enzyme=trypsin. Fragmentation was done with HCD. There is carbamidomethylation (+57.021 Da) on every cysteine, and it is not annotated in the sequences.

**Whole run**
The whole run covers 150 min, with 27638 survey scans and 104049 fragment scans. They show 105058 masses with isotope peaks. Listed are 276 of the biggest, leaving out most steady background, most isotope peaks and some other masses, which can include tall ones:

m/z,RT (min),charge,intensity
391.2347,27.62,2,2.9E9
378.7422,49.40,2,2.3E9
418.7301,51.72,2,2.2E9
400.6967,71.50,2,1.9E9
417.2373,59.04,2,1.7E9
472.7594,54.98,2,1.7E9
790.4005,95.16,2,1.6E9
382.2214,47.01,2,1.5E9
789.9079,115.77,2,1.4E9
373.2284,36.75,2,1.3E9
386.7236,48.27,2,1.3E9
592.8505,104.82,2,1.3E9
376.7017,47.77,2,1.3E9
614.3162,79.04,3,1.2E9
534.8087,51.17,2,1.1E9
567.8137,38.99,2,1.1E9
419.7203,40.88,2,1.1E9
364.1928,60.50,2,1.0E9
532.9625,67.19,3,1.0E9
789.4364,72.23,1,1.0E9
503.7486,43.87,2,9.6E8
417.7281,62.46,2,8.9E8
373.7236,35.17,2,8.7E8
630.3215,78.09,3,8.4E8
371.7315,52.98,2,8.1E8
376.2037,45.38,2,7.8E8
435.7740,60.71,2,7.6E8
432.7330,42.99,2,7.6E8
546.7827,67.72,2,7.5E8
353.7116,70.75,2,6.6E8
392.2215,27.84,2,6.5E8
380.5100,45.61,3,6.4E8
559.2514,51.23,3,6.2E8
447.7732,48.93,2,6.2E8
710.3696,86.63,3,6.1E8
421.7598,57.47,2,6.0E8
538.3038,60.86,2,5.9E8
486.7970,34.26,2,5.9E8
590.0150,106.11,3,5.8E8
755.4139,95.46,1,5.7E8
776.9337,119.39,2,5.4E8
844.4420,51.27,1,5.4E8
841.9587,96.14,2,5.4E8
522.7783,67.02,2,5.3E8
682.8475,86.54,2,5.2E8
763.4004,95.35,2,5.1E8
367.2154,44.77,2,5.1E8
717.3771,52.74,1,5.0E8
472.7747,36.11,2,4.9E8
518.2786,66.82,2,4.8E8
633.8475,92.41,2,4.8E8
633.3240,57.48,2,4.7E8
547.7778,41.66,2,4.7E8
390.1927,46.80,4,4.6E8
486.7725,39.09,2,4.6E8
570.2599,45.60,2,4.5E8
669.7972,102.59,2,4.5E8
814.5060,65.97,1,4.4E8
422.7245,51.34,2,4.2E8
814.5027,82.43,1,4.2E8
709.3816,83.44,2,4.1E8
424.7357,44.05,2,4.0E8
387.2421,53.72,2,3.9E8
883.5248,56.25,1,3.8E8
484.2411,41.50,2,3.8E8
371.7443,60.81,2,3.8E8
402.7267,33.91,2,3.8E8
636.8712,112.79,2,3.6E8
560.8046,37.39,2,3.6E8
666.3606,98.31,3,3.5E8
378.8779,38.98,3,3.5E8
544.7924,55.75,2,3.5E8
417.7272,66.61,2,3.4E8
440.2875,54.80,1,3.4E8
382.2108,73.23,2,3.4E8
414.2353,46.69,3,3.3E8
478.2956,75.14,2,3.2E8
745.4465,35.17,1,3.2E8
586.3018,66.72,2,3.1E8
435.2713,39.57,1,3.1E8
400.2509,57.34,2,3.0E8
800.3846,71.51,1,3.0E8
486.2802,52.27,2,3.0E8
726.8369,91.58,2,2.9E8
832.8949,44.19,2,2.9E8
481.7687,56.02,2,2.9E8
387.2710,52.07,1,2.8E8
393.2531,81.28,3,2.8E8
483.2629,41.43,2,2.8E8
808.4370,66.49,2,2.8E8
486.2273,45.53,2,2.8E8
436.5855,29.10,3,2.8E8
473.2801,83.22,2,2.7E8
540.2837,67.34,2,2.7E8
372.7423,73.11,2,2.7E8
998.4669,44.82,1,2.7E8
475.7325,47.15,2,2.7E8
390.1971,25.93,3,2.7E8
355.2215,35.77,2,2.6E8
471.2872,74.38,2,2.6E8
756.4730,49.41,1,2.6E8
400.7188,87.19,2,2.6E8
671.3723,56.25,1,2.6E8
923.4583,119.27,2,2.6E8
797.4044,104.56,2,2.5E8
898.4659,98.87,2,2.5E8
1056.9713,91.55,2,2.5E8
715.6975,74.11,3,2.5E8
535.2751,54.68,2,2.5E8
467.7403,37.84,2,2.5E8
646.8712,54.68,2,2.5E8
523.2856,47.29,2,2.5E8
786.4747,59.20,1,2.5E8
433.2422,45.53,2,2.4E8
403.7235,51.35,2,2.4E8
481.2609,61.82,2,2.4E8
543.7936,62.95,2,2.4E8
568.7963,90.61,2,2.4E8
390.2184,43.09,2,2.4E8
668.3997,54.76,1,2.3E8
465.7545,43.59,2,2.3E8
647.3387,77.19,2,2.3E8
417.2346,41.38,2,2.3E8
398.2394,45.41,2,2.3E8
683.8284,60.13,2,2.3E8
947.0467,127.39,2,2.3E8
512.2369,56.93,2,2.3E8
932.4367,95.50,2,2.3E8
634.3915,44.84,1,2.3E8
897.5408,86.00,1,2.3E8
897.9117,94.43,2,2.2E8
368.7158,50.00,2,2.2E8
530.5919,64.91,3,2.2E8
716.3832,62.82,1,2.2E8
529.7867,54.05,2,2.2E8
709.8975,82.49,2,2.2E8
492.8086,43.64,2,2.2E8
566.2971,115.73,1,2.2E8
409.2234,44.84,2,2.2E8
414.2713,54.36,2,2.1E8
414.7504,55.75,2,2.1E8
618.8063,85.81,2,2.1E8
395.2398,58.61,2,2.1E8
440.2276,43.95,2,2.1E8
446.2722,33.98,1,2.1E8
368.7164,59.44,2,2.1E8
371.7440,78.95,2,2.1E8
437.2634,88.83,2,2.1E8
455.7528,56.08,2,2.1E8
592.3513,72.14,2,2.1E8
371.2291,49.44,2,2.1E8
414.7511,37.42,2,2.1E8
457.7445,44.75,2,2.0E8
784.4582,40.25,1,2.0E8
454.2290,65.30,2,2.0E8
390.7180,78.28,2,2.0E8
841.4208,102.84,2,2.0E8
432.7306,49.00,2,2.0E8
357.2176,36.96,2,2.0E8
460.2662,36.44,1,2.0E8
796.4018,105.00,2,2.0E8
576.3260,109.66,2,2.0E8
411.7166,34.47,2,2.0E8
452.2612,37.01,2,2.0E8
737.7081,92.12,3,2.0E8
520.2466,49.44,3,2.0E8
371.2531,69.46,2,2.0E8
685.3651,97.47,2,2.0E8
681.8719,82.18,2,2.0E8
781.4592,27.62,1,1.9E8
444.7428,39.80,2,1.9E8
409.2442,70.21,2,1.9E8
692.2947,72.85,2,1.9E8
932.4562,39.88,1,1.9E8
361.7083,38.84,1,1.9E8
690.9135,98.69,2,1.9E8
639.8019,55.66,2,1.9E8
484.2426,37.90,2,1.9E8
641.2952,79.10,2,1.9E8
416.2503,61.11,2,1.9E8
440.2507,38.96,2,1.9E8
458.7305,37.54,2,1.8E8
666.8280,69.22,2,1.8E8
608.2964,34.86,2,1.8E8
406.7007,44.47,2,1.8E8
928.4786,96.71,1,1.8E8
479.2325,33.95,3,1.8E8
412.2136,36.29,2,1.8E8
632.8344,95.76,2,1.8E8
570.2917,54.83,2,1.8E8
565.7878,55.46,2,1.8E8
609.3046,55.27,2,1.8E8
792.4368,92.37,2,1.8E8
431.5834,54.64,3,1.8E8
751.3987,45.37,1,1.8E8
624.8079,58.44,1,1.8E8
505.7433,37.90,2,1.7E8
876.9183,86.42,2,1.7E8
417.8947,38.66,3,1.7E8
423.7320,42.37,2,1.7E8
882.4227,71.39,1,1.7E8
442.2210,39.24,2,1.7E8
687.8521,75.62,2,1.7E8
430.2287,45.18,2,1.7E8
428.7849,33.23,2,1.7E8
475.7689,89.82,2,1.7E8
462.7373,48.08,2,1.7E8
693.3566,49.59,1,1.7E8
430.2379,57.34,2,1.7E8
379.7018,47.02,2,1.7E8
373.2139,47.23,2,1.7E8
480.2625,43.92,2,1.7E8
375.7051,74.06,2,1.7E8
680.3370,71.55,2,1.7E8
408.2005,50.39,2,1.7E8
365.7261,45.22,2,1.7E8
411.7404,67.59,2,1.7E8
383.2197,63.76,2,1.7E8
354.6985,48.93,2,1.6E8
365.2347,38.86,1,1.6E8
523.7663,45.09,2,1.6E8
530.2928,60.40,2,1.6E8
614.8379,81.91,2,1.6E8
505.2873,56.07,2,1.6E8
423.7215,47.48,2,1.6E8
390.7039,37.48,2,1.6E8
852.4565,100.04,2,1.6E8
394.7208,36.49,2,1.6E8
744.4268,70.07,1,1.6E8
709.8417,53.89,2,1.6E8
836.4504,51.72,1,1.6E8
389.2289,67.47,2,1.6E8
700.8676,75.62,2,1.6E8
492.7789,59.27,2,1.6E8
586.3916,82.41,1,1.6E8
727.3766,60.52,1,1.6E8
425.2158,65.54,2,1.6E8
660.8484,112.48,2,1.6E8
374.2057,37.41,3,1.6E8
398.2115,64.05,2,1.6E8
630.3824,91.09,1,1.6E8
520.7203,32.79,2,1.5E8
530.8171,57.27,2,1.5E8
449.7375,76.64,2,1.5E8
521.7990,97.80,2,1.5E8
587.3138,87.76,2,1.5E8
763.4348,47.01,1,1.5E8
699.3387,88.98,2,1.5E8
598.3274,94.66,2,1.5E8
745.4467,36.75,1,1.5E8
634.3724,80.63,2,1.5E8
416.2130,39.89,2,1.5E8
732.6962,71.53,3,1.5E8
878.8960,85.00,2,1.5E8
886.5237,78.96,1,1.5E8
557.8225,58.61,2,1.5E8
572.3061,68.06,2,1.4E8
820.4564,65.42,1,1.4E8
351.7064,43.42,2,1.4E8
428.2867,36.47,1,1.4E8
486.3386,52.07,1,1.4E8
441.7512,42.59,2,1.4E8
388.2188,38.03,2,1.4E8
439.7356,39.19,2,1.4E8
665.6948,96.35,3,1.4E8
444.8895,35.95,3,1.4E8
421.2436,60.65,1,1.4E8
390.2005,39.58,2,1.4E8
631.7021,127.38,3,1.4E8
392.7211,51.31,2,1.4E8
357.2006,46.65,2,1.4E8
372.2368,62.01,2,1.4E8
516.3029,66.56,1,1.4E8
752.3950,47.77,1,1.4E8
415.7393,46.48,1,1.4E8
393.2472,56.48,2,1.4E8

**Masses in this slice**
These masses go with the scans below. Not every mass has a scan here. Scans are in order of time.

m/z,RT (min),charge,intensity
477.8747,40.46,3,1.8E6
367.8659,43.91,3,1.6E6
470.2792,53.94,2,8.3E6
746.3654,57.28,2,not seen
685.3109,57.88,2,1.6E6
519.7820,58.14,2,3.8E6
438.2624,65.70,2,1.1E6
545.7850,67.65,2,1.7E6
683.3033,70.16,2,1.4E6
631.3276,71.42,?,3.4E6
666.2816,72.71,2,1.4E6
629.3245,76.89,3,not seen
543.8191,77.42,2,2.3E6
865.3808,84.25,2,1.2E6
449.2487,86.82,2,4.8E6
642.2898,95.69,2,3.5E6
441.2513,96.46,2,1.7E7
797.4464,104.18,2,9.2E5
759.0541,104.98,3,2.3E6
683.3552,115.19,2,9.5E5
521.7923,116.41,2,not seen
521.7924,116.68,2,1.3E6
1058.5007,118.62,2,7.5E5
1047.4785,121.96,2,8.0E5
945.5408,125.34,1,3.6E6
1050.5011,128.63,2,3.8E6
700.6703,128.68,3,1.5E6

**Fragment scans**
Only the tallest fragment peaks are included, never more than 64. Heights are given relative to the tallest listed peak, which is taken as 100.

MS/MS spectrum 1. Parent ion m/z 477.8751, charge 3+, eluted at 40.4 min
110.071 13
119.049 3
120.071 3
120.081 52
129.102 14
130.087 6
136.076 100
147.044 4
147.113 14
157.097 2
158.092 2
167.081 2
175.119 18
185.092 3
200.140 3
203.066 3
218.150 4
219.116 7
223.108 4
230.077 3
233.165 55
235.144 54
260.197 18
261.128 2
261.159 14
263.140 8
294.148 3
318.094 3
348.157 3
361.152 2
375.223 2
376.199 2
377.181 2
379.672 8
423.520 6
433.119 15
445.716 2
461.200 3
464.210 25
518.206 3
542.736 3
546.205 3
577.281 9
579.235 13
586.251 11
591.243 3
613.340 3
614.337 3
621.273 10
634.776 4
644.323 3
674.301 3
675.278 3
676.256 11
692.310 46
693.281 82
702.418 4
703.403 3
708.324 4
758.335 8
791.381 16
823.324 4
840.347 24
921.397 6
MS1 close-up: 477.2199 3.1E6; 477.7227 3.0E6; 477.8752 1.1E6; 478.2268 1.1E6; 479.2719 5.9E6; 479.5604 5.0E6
Proposed peptides:
1. YPSYYHCNTAR (very strong)
Ion assignments: 175.119 (y1), 621.273 (y5), 758.335 (y6), 379.672 (y6++), 921.397 (y7), 461.200 (y7++), 542.736 (y8++), 586.251 (y9++), 634.776 (y10++), 423.520 (y10+++), 348.157 (b3), 158.092 (y1-NH3), 110.071 (imm. H), 136.076 (imm. Y)

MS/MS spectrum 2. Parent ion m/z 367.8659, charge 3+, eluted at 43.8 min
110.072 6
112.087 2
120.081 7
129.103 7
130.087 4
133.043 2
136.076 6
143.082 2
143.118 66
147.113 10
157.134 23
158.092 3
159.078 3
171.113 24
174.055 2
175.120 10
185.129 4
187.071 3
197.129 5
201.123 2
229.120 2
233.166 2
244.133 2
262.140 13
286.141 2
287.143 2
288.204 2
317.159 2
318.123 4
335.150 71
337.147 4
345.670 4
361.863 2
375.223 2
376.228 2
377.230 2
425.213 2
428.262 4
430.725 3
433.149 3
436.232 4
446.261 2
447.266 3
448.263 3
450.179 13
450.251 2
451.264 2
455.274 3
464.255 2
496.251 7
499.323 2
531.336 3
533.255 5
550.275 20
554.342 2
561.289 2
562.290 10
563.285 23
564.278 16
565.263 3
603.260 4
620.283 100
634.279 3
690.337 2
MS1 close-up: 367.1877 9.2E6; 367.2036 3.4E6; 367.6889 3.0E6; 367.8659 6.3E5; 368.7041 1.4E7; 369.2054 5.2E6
Proposed peptides:
1. QLGLGHAYSR (strong)
Ion assignments: 175.120 (y1), 425.213 (y3), 496.251 (y4), 317.159 (y5++), 690.337 (y6), 345.670 (y6++), 430.725 (y8++), 158.092 (y1-NH3), 451.264 (b5-H2O), 361.863 (precursor-H2O+++), 110.072 (imm. H), 112.087 (imm. R-NH3), 136.076 (imm. Y)

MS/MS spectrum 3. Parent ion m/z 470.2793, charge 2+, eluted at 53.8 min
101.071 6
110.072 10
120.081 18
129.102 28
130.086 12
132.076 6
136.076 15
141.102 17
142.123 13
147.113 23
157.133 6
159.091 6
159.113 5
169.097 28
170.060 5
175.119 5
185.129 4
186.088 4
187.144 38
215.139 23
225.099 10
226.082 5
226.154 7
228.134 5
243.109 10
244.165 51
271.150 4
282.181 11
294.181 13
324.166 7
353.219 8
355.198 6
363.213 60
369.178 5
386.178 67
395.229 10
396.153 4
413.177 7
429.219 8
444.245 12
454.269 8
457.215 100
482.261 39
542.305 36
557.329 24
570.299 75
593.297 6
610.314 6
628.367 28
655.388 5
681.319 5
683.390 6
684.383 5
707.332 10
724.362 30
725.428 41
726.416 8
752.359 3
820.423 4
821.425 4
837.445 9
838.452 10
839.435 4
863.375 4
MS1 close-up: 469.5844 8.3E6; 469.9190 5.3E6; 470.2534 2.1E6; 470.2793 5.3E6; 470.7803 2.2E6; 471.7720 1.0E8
Proposed peptides:
1. ITPAIAEPK (very strong)
Ion assignments: 147.113 (y1), 244.165 (y2), 444.245 (y4), 557.329 (y5), 628.367 (y6), 363.213 (y7++), 215.139 (b2), 129.102 (y1-H2O), 130.086 (y1-NH3), 226.154 (y2-H2O), 355.198 (y3-H2O), 294.181 (b3-H2O), 187.144 (a2), 282.181 (int PAI), 353.219 (int PAIA), 482.261 (int PAIAE)

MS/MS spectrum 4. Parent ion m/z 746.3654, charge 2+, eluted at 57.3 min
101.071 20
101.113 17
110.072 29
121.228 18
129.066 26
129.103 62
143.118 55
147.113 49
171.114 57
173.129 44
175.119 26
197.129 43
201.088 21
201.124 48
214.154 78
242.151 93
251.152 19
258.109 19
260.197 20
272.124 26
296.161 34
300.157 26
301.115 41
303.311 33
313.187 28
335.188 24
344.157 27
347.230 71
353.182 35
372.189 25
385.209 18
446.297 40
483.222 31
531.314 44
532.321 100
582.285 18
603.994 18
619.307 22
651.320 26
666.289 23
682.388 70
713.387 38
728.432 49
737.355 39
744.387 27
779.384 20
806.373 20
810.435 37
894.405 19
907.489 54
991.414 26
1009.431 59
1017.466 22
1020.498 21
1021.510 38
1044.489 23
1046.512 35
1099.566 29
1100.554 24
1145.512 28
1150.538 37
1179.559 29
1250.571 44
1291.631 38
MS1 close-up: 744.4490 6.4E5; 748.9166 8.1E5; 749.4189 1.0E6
Proposed peptides:
1. QLAGIDDQGHLHTS (very strong)
Ion assignments: 344.157 (y3), 651.320 (y6), 779.384 (y7), 894.405 (y8), 1009.431 (y9), 1179.559 (y11), 1250.571 (y12), 242.151 (b2), 313.187 (b3), 991.414 (y9-H2O), 296.161 (b3-NH3), 353.182 (b4-NH3), 1017.466 (b10-H2O), 101.071 (a1), 214.154 (a2), 737.355 (precursor-H2O++), 301.115 (int DQG), 110.072 (imm. H)

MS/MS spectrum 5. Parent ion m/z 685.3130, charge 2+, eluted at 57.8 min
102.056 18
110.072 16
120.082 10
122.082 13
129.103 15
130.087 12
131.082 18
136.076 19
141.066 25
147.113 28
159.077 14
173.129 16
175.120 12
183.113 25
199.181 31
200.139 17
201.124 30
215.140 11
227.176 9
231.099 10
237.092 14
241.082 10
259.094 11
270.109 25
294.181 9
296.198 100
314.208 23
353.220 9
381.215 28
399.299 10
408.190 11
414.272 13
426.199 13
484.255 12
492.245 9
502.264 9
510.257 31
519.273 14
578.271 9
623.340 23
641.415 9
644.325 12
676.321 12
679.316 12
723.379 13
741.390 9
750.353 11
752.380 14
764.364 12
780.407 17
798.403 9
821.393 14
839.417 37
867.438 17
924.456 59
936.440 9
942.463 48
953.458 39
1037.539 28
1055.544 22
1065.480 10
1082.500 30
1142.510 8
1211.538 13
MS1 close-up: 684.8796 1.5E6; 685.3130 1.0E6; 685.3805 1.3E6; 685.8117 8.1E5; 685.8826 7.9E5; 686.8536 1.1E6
Proposed peptides:
1. GTEENSEIESFK (very strong)
Ion assignments: 147.113 (y1), 294.181 (y2), 381.215 (y3), 510.257 (y4), 623.340 (y5), 752.380 (y6), 839.417 (y7), 953.458 (y8), 1082.500 (y9), 1211.538 (y10), 159.077 (b2), 129.103 (y1-H2O), 130.087 (y1-NH3), 492.245 (y4-H2O), 936.440 (y8-NH3), 1065.480 (y9-NH3), 141.066 (b2-H2O), 270.109 (b3-H2O), 131.082 (a2), 102.056 (imm. E), 120.082 (imm. F)

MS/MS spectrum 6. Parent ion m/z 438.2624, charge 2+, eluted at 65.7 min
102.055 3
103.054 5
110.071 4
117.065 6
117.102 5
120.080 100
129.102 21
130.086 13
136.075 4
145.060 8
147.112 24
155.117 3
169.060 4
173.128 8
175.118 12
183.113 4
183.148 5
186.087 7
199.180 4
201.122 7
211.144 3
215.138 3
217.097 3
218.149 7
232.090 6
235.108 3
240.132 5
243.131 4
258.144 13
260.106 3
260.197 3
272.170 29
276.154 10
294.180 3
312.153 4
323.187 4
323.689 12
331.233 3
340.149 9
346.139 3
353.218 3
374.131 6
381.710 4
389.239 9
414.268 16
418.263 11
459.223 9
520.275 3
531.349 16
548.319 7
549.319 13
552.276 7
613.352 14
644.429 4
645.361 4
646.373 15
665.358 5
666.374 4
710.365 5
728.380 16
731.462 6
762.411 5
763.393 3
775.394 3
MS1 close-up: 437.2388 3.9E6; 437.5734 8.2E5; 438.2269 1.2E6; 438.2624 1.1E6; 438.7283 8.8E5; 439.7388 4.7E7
Proposed peptides:
1. SGSLISLAK (very strong)
Ion assignments: 147.112 (y1), 218.149 (y2), 331.233 (y3), 418.263 (y4), 531.349 (y5), 644.429 (y6), 731.462 (y7), 145.060 (b2), 232.090 (b3), 129.102 (y1-H2O), 130.086 (y1-NH3), 201.122 (y2-NH3), 117.065 (a2)

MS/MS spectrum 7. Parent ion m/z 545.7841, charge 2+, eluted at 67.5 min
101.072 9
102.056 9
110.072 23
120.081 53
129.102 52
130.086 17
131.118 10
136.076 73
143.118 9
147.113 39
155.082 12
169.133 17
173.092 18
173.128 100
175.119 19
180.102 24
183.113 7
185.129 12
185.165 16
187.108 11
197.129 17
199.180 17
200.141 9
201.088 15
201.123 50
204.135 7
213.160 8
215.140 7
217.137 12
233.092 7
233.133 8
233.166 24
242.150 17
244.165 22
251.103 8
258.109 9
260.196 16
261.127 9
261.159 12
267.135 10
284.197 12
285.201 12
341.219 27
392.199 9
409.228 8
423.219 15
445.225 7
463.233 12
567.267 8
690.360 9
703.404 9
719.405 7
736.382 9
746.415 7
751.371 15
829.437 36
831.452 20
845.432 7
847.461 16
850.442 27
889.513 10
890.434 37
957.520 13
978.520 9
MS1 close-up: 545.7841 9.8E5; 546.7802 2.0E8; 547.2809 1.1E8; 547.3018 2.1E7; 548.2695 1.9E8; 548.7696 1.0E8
Proposed peptides:
1. SIAENLANMK (very strong)
Ion assignments: 147.113 (y1), 392.199 (y3), 463.233 (y4), 690.360 (y6), 890.434 (y8), 201.123 (b2), 129.102 (y1-H2O), 130.086 (y1-NH3), 261.127 (y2-NH3), 445.225 (y4-H2O), 183.113 (b2-H2O), 173.128 (a2), 244.165 (a3), 102.056 (imm. E)

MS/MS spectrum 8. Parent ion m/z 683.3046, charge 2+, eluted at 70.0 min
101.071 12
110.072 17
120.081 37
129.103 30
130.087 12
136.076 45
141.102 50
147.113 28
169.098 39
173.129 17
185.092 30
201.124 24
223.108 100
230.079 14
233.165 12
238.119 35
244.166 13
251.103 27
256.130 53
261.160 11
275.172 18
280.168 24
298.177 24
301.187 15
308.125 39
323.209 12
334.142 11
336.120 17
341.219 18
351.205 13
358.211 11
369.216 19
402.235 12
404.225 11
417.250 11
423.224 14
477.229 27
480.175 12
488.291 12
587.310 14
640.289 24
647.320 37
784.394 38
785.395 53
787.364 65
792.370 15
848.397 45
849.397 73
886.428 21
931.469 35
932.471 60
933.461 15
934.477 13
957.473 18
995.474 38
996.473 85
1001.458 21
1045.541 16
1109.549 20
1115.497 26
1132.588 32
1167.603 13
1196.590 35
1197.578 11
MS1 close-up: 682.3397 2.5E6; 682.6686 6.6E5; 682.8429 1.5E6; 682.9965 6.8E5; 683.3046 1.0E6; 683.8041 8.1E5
Proposed peptides:
1. SYNDVFYSDGAK (very strong)
Ion assignments: 147.113 (y1), 275.172 (y3), 477.229 (y5), 640.289 (y6), 787.364 (y7), 886.428 (y8), 1001.458 (y9), 1115.497 (y10), 251.103 (b2), 480.175 (b4), 129.103 (y1-H2O), 130.087 (y1-NH3), 201.124 (y2-NH3), 223.108 (a2), 120.081 (imm. F), 136.076 (imm. Y)

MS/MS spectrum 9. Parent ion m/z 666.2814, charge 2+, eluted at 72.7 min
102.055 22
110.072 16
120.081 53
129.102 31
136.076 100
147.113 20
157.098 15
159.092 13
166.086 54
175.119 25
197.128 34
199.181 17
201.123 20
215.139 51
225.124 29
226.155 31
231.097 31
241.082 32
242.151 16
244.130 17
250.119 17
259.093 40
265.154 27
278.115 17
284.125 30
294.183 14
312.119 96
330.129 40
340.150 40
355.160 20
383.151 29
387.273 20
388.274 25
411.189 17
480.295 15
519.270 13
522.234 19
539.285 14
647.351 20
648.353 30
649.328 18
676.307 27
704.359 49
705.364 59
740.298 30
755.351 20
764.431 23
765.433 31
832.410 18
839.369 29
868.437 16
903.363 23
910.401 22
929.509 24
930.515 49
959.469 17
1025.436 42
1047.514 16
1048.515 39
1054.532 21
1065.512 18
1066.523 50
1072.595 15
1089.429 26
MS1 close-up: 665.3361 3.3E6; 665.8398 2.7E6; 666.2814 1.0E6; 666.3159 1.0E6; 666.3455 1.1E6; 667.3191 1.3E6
Proposed peptides:
1. ELDAYW[+31.9898]AEM[+15.9949]R (moderate)
Ion assignments: 175.119 (y1), 522.234 (y4), 740.298 (y5), 903.363 (y6), 1089.429 (y8), 676.307 (y5-CH4SO), 839.369 (y6-CH4SO), 910.401 (y7-CH4SO), 1025.436 (y8-CH4SO), 225.124 (b2-H2O), 340.150 (b3-H2O), 411.189 (b4-H2O), 102.055 (a1), 215.139 (a2), 136.076 (imm. Y), 159.092 (imm. W)

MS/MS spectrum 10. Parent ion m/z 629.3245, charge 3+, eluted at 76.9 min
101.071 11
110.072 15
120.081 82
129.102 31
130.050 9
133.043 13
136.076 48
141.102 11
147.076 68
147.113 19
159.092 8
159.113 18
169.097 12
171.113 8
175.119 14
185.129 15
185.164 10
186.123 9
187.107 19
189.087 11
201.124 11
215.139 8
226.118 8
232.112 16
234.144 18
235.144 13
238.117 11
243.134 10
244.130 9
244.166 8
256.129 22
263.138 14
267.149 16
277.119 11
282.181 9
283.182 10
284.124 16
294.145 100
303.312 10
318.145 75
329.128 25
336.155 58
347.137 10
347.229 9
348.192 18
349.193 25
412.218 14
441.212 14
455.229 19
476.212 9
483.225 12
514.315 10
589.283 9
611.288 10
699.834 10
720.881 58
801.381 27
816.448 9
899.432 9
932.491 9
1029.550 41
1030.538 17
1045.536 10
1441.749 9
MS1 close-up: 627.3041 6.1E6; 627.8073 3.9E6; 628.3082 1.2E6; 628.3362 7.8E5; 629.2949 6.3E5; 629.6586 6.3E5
Proposed peptides:
1. VSCVPADKPLDDELLSK (very strong)
Ion assignments: 147.113 (y1), 234.144 (y2), 347.229 (y3), 932.491 (y8), 1029.550 (y9), 720.881 (y13++), 187.107 (b2), 347.137 (b3), 129.102 (y1-H2O), 169.097 (b2-H2O), 329.128 (b3-H2O), 159.113 (a2), 133.043 (imm. C(cam))

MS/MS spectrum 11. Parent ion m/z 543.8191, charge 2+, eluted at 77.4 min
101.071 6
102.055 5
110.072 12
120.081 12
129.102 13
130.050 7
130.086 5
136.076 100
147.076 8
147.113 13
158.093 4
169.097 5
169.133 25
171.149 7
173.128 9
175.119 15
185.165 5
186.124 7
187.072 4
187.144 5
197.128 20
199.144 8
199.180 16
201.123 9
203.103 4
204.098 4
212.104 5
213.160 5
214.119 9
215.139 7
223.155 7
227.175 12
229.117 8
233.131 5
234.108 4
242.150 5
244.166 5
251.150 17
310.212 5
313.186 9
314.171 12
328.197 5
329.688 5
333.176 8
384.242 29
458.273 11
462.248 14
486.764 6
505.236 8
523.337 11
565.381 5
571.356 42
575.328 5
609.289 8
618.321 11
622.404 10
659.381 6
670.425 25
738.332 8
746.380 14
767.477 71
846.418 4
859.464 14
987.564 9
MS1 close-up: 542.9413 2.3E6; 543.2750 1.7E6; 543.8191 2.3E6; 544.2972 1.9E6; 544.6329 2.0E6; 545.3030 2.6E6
Proposed peptides:
1. VGYPVLVRPS (very strong)
Ion assignments: 203.103 (y2), 458.273 (y4), 571.356 (y5), 670.425 (y6), 767.477 (y7), 384.242 (y7++), 987.564 (y9), 129.102 (a2), 310.212 (int PVL), 565.381 (int PVLVR), 136.076 (imm. Y)

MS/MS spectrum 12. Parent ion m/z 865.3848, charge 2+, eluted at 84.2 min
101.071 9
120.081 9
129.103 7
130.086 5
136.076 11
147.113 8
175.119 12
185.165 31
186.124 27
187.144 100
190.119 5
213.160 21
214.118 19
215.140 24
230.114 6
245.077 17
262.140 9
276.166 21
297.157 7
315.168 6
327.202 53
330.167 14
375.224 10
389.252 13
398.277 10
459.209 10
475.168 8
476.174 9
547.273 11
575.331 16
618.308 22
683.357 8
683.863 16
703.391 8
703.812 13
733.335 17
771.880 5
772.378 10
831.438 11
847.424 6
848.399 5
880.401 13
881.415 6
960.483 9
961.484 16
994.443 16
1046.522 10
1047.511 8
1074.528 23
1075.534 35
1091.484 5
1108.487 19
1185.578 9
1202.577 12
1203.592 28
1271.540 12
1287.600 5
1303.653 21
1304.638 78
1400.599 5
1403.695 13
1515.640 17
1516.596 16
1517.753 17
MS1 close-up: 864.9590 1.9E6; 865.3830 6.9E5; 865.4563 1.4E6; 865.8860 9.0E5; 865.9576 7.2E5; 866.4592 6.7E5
Proposed peptides:
1. TIDEYNNFDAGDLDK (very strong)
Ion assignments: 147.113 (y1), 262.140 (y2), 375.224 (y3), 547.273 (y5), 618.308 (y6), 733.335 (y7), 880.401 (y8), 994.443 (y9), 1108.487 (y10), 1271.540 (y11), 1400.599 (y12), 1515.640 (y13), 215.140 (b2), 330.167 (b3), 459.209 (b4), 129.103 (y1-H2O), 130.086 (y1-NH3), 187.144 (a2), 120.081 (imm. F), 136.076 (imm. Y)
Further peaks fit a co-eluting peptide: LVNVTQNEQQWITR [z=2] - 175.119 (y1), 213.160 (b2), 276.166 (y2), 327.202 (b3), 389.252 (y3), 575.331 (y4), 703.391 (y5), 960.483 (y7), 1074.528 (y8)

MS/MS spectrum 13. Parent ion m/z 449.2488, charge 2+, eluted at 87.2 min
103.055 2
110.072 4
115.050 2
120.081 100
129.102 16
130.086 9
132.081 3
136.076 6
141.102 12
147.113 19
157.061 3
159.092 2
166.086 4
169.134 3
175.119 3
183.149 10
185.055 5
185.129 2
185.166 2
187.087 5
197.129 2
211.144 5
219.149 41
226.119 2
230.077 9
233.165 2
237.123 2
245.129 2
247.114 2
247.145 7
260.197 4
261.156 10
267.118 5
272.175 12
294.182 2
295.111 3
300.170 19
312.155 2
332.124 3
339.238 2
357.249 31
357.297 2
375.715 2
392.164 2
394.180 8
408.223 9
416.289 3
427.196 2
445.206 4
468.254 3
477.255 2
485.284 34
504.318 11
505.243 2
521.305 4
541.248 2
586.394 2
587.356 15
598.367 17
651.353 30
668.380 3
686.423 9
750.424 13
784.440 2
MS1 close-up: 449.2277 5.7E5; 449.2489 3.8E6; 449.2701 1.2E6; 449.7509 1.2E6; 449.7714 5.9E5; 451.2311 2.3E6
Proposed peptides:
1. FVM[+15.9949]FPIK (very strong)
Ion assignments: 147.113 (y1), 260.197 (y2), 357.249 (y3), 504.318 (y4), 651.353 (y5), 750.424 (y6), 375.715 (y6++), 247.145 (b2), 394.180 (b3), 541.248 (b4), 129.102 (y1-H2O), 130.086 (y1-NH3), 339.238 (y3-H2O), 587.356 (y5-CH4SO), 686.423 (y6-CH4SO), 219.149 (a2), 183.149 (int PI-CO), 211.144 (int PI), 245.129 (int FP), 267.118 (int M[+15.9949]F-CO), 295.111 (int M[+15.9949]F), 392.164 (int M[+15.9949]FP), 120.081 (imm. F)

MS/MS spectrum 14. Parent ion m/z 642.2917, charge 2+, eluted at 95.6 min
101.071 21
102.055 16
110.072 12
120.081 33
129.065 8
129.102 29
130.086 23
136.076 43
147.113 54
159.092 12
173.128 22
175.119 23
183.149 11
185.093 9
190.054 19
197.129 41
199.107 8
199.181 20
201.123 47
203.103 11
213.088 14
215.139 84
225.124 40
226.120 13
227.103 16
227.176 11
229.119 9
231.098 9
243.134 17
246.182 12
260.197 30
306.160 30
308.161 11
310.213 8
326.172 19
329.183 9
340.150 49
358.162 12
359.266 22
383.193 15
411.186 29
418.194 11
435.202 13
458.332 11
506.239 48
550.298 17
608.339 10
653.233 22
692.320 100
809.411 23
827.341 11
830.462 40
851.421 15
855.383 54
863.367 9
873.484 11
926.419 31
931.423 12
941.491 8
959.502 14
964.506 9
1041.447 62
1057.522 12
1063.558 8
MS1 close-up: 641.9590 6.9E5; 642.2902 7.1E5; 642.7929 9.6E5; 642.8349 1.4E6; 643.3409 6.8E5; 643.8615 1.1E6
Proposed peptides:
1. ELDAYWAEMR (very strong)
Ion assignments: 175.119 (y1), 306.160 (y2), 435.202 (y3), 506.239 (y4), 692.320 (y5), 855.383 (y6), 926.419 (y7), 1041.447 (y8), 243.134 (b2), 358.162 (b3), 225.124 (b2-H2O), 340.150 (b3-H2O), 411.186 (b4-H2O), 102.055 (a1), 215.139 (a2), 201.123 (int LD-CO), 229.119 (int LD), 136.076 (imm. Y), 159.092 (imm. W)

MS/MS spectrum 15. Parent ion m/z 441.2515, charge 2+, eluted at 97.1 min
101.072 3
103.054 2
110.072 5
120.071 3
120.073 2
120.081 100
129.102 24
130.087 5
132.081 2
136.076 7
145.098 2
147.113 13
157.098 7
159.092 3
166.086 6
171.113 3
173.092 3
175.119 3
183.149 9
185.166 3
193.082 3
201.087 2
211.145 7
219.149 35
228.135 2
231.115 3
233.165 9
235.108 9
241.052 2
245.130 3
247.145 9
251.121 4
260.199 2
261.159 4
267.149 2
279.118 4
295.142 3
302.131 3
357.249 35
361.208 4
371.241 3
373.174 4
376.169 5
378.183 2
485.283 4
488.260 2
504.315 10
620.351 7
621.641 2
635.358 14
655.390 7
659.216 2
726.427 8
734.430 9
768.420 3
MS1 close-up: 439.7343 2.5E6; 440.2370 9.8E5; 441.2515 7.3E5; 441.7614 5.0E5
Compared with scan 13, this peptide measures about 15.99 Da lighter. The peaks in common include that scan's b2, y1, y2, y3 and y4. Moved by the same mass: scan 13's b3 to 378.183, y5 to 635.358, y6 to 734.430.
Proposed peptides:
1. FVMFPIK (very strong)
Ion assignments: 147.113 (y1), 260.199 (y2), 357.249 (y3), 504.315 (y4), 635.358 (y5), 734.430 (y6), 247.145 (b2), 378.183 (b3), 129.102 (y1-H2O), 130.087 (y1-NH3), 219.149 (a2), 183.149 (int PI-CO), 211.145 (int PI), 231.115 (int VM), 245.130 (int FP), 251.121 (int MF-CO), 279.118 (int MF), 376.169 (int MFP), 120.081 (imm. F)

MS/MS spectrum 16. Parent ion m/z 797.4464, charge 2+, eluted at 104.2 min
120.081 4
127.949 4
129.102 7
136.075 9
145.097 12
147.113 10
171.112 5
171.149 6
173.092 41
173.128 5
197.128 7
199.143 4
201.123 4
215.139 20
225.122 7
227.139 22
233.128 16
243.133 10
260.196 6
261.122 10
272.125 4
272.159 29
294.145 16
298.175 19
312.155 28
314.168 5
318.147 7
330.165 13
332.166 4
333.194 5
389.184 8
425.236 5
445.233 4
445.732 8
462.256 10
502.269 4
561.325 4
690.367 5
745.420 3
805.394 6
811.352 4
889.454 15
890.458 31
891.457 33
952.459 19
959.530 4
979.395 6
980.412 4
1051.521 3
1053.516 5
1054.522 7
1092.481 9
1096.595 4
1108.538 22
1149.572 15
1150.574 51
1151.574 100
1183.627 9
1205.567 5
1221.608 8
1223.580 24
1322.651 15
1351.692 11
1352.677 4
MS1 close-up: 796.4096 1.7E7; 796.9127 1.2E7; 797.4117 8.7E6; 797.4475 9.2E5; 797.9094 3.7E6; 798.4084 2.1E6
Proposed peptides:
1. [+42.0106]-ALAISHEDTQILLK (strong)
Ion assignments: 147.113 (y1), 260.196 (y2), 959.530 (y8), 1096.595 (y9), 1183.627 (y10), 227.139 (b2), 298.175 (b3), 1221.608 (b11), 129.102 (y1-H2O), 199.143 (a2)

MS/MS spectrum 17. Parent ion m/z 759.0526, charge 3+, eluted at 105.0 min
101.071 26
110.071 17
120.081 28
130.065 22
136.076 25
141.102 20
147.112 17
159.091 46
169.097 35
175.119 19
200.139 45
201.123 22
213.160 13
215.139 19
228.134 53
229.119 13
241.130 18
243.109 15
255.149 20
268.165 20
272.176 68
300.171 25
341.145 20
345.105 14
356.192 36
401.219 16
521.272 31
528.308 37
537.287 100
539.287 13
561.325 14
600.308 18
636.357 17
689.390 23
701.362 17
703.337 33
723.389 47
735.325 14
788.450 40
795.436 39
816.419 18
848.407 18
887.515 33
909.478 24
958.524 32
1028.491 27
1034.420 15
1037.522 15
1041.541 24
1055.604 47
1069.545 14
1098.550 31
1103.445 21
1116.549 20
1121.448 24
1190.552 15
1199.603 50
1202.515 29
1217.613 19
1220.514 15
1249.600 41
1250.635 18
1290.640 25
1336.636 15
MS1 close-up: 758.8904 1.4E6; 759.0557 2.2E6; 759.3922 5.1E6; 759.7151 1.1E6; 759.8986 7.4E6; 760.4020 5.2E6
Proposed peptides:
1. DNDFIYHESVPAVVQVDSIK (strong)
Ion assignments: 147.112 (y1), 561.325 (y5), 689.390 (y6), 788.450 (y7), 887.515 (y8), 1055.604 (y10), 528.308 (y10++), 345.105 (b3), 1034.420 (b8), 1121.448 (b9), 1220.514 (b10), 1103.445 (b9-H2O), 1202.515 (b10-H2O), 735.325 (b13-H2O++), 268.165 (int VPA), 101.071 (imm. Q), 110.071 (imm. H), 120.081 (imm. F), 136.076 (imm. Y)

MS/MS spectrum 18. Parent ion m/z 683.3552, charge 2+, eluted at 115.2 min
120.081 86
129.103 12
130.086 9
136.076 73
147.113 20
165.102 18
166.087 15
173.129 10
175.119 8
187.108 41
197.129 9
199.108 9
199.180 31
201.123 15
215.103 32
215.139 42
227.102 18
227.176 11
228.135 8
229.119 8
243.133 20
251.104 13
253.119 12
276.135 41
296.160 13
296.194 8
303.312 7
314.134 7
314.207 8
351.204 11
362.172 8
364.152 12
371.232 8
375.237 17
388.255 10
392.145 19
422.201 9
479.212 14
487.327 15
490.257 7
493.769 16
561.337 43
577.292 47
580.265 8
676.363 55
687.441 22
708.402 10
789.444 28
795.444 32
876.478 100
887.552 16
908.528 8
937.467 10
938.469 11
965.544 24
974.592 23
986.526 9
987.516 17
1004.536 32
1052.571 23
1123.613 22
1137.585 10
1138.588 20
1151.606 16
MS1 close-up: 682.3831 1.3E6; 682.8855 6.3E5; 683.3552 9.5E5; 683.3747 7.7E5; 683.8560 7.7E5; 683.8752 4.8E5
Proposed peptides:
1. DVFQSLVSDSIR (very strong)
Ion assignments: 175.119 (y1), 375.237 (y3), 490.257 (y4), 577.292 (y5), 676.363 (y6), 789.444 (y7), 876.478 (y8), 1004.536 (y9), 1151.606 (y10), 215.103 (b2), 362.172 (b3), 986.526 (y9-H2O), 987.516 (y9-NH3), 493.769 (y9-H2O++), 187.108 (a2), 120.081 (imm. F)

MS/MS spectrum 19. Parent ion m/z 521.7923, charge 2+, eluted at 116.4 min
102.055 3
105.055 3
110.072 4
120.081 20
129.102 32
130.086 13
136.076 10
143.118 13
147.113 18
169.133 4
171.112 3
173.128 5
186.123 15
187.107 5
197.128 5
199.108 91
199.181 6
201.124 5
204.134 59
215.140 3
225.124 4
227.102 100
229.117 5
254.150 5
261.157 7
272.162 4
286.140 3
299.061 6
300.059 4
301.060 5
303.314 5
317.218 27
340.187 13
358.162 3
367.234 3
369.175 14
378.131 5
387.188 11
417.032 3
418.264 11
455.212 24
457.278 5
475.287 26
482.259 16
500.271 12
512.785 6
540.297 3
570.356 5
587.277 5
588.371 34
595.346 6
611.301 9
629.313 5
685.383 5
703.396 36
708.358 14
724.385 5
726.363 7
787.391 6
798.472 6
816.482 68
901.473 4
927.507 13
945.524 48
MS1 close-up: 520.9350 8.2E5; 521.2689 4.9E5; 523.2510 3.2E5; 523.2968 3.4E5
Proposed peptides:
1. PELDLGTIGK (very strong)
Ion assignments: 147.113 (y1), 204.134 (y2), 317.218 (y3), 418.264 (y4), 475.287 (y5), 588.371 (y6), 703.396 (y7), 816.482 (y8), 945.524 (y9), 227.102 (b2), 340.187 (b3), 455.212 (b4), 726.363 (b7), 129.102 (y1-H2O), 130.086 (y1-NH3), 186.123 (y2-H2O), 187.107 (y2-NH3), 457.278 (y5-H2O), 570.356 (y6-H2O), 685.383 (y7-H2O), 798.472 (y8-H2O), 927.507 (y9-H2O), 708.358 (b7-H2O), 199.108 (a2), 512.785 (precursor-H2O++), 143.118 (int LG-CO), 171.112 (int LG), 197.128 (int TI-H2O), 201.124 (int LD-CO), 215.140 (int TI), 229.117 (int LD), 254.150 (int LGT-H2O), 272.162 (int LGT), 286.140 (int DLG), 358.162 (int ELD), 387.188 (int DLGT), 102.055 (imm. E)

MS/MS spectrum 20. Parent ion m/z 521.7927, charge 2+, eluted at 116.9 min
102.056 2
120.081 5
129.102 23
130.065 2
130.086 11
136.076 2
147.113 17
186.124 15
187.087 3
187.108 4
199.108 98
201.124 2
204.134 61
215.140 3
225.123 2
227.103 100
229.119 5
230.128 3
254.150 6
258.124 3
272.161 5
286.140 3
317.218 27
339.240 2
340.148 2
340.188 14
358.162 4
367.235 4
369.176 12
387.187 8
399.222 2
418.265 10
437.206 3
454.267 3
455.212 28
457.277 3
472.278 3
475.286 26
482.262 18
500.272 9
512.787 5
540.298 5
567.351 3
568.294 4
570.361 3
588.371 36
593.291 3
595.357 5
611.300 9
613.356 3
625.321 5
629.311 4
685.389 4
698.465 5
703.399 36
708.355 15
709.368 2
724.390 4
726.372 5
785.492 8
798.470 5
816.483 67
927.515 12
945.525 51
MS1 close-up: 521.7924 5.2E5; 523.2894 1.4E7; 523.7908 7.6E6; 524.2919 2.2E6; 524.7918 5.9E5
Same precursor as scan 19. Recurring here: scan 19's y2, y3, y4, y5, y6, y7, y8 and y9.
Proposed peptides:
1. PELDLGTIGK (very strong)
Ion assignments: 147.113 (y1), 204.134 (y2), 317.218 (y3), 418.265 (y4), 475.286 (y5), 588.371 (y6), 703.399 (y7), 816.483 (y8), 945.525 (y9), 227.103 (b2), 340.188 (b3), 455.212 (b4), 568.294 (b5), 625.321 (b6), 726.372 (b7), 129.102 (y1-H2O), 130.086 (y1-NH3), 186.124 (y2-H2O), 187.108 (y2-NH3), 457.277 (y5-H2O), 570.361 (y6-H2O), 685.389 (y7-H2O), 798.470 (y8-H2O), 927.515 (y9-H2O), 437.206 (b4-H2O), 708.355 (b7-H2O), 199.108 (a2), 512.787 (precursor-H2O++), 201.124 (int LD-CO), 215.140 (int TI), 229.119 (int LD), 254.150 (int LGT-H2O), 272.161 (int LGT), 286.140 (int DLG), 340.148 (int ELD-H2O), 358.162 (int ELD), 387.187 (int DLGT), 399.222 (int LDLG), 102.056 (imm. E)

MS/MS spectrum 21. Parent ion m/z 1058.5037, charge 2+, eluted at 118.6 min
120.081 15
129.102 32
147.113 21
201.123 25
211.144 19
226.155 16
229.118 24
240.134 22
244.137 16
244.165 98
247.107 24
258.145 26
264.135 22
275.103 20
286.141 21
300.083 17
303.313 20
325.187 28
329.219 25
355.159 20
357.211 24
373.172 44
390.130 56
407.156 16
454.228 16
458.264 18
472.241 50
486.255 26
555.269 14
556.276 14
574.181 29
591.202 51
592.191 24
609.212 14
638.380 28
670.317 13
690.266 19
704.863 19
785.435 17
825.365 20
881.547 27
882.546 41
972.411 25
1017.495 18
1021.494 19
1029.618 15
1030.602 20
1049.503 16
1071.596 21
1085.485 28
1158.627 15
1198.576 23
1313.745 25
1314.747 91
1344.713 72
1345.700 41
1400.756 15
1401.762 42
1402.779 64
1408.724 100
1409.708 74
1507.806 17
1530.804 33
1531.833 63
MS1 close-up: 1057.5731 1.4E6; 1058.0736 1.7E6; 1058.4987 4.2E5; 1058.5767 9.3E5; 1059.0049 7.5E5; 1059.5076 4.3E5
Proposed peptides:
1. QYDSDVPLLLM[+15.9949]NSFNTDK (strong)
Ion assignments: 147.113 (y1), 825.365 (y7), 972.411 (y8), 1085.485 (y9), 1198.576 (y10), 1408.724 (y12), 704.863 (y12++), 1507.806 (y13), 407.156 (b3), 609.212 (b5), 129.102 (y1-H2O), 1021.494 (y9-CH4SO), 1344.713 (y12-CH4SO), 275.103 (b2-NH3), 390.130 (b3-NH3), 591.202 (b5-H2O), 592.191 (b5-NH3), 690.266 (b6-H2O), 264.135 (a2), 1049.503 (precursor-H2O++), 120.081 (imm. F)

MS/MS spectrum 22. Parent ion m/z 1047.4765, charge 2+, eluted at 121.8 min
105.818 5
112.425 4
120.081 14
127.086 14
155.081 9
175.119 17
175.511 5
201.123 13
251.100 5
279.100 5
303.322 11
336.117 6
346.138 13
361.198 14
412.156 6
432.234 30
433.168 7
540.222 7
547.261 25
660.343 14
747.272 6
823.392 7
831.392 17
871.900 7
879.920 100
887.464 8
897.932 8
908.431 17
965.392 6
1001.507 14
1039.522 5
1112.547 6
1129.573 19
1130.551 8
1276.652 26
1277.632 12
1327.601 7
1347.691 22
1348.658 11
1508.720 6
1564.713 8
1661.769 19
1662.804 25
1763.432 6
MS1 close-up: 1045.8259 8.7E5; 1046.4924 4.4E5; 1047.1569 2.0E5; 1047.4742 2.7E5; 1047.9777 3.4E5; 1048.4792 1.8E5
Proposed peptides:
1. DYGPPGCAFQNNIIDAWR (very strong)
Ion assignments: 175.119 (y1), 361.198 (y2), 432.234 (y3), 547.261 (y4), 660.343 (y5), 887.464 (y7), 1001.507 (y8), 1129.573 (y9), 1276.652 (y10), 1347.691 (y11), 1564.713 (y13), 1661.769 (y14), 831.392 (y14++), 879.920 (y15++), 908.431 (y16++), 279.100 (b2), 336.117 (b3), 433.168 (b4), 747.272 (b7), 965.392 (b9), 1112.547 (y9-NH3), 251.100 (a2), 127.086 (int GP-CO), 155.081 (int GP), 120.081 (imm. F)

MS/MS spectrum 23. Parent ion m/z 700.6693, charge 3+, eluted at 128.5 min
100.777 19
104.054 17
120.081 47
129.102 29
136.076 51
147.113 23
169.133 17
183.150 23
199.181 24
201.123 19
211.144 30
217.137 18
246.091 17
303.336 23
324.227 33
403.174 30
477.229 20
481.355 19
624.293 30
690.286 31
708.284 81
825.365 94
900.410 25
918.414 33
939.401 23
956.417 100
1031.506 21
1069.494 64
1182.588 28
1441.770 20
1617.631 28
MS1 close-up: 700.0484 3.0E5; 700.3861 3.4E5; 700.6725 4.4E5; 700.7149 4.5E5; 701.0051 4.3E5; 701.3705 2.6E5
Against scan 21, the neutral mass is about 16.01 Da lighter. Recurring here: that scan's y1 and y7. Moved by the same mass: scan 21's y8 to 956.417, y9 to 1069.494, y10 to 1182.588.
Proposed peptides:
1. QYDSDVPLLLMNSFNTDK (strong)
Ion assignments: 147.113 (y1), 477.229 (y4), 624.293 (y5), 825.365 (y7), 956.417 (y8), 1069.494 (y9), 1182.588 (y10), 708.284 (b6), 918.414 (b8), 1031.506 (b9), 129.102 (y1-H2O), 939.401 (y8-NH3), 690.286 (b6-H2O), 900.410 (b8-H2O), 183.150 (int PL-CO), 211.144 (int PL), 246.091 (int MN), 324.227 (int PLL), 104.054 (imm. M), 120.081 (imm. F), 136.076 (imm. Y)

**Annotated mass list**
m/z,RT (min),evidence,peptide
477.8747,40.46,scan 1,YPSYYHCNTAR
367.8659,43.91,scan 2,QLGLGHAYSR
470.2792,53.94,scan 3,ITPAIAEPK
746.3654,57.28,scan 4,QLAGIDDQGHLHTS
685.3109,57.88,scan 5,GTEENSEIESFK
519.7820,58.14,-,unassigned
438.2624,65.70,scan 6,SGSLISLAK
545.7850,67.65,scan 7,SIAENLANMK
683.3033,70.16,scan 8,SYNDVFYSDGAK
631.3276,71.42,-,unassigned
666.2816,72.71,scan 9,ELDAYW[+31.9898]AEM[+15.9949]R (uncertain)
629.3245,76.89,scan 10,VSCVPADKPLDDELLSK
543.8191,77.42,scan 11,VGYPVLVRPS
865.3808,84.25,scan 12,TIDEYNNFDAGDLDK
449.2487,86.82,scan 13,FVM[+15.9949]FPIK
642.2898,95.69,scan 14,ELDAYWAEMR
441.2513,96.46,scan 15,FVMFPIK
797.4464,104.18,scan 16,[+42.0106]-ALAISHEDTQILLK
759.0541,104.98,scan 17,DNDFIYHESVPAVVQVDSIK
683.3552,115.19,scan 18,DVFQSLVSDSIR
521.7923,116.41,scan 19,PELDLGTIGK
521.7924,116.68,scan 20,PELDLGTIGK
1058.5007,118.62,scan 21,QYDSDVPLLLM[+15.9949]NSFNTDK
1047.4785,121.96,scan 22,DYGPPGCAFQNNIIDAWR
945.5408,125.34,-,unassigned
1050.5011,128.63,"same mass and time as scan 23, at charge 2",QYDSDVPLLLMNSFNTDK
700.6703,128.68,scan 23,QYDSDVPLLLMNSFNTDK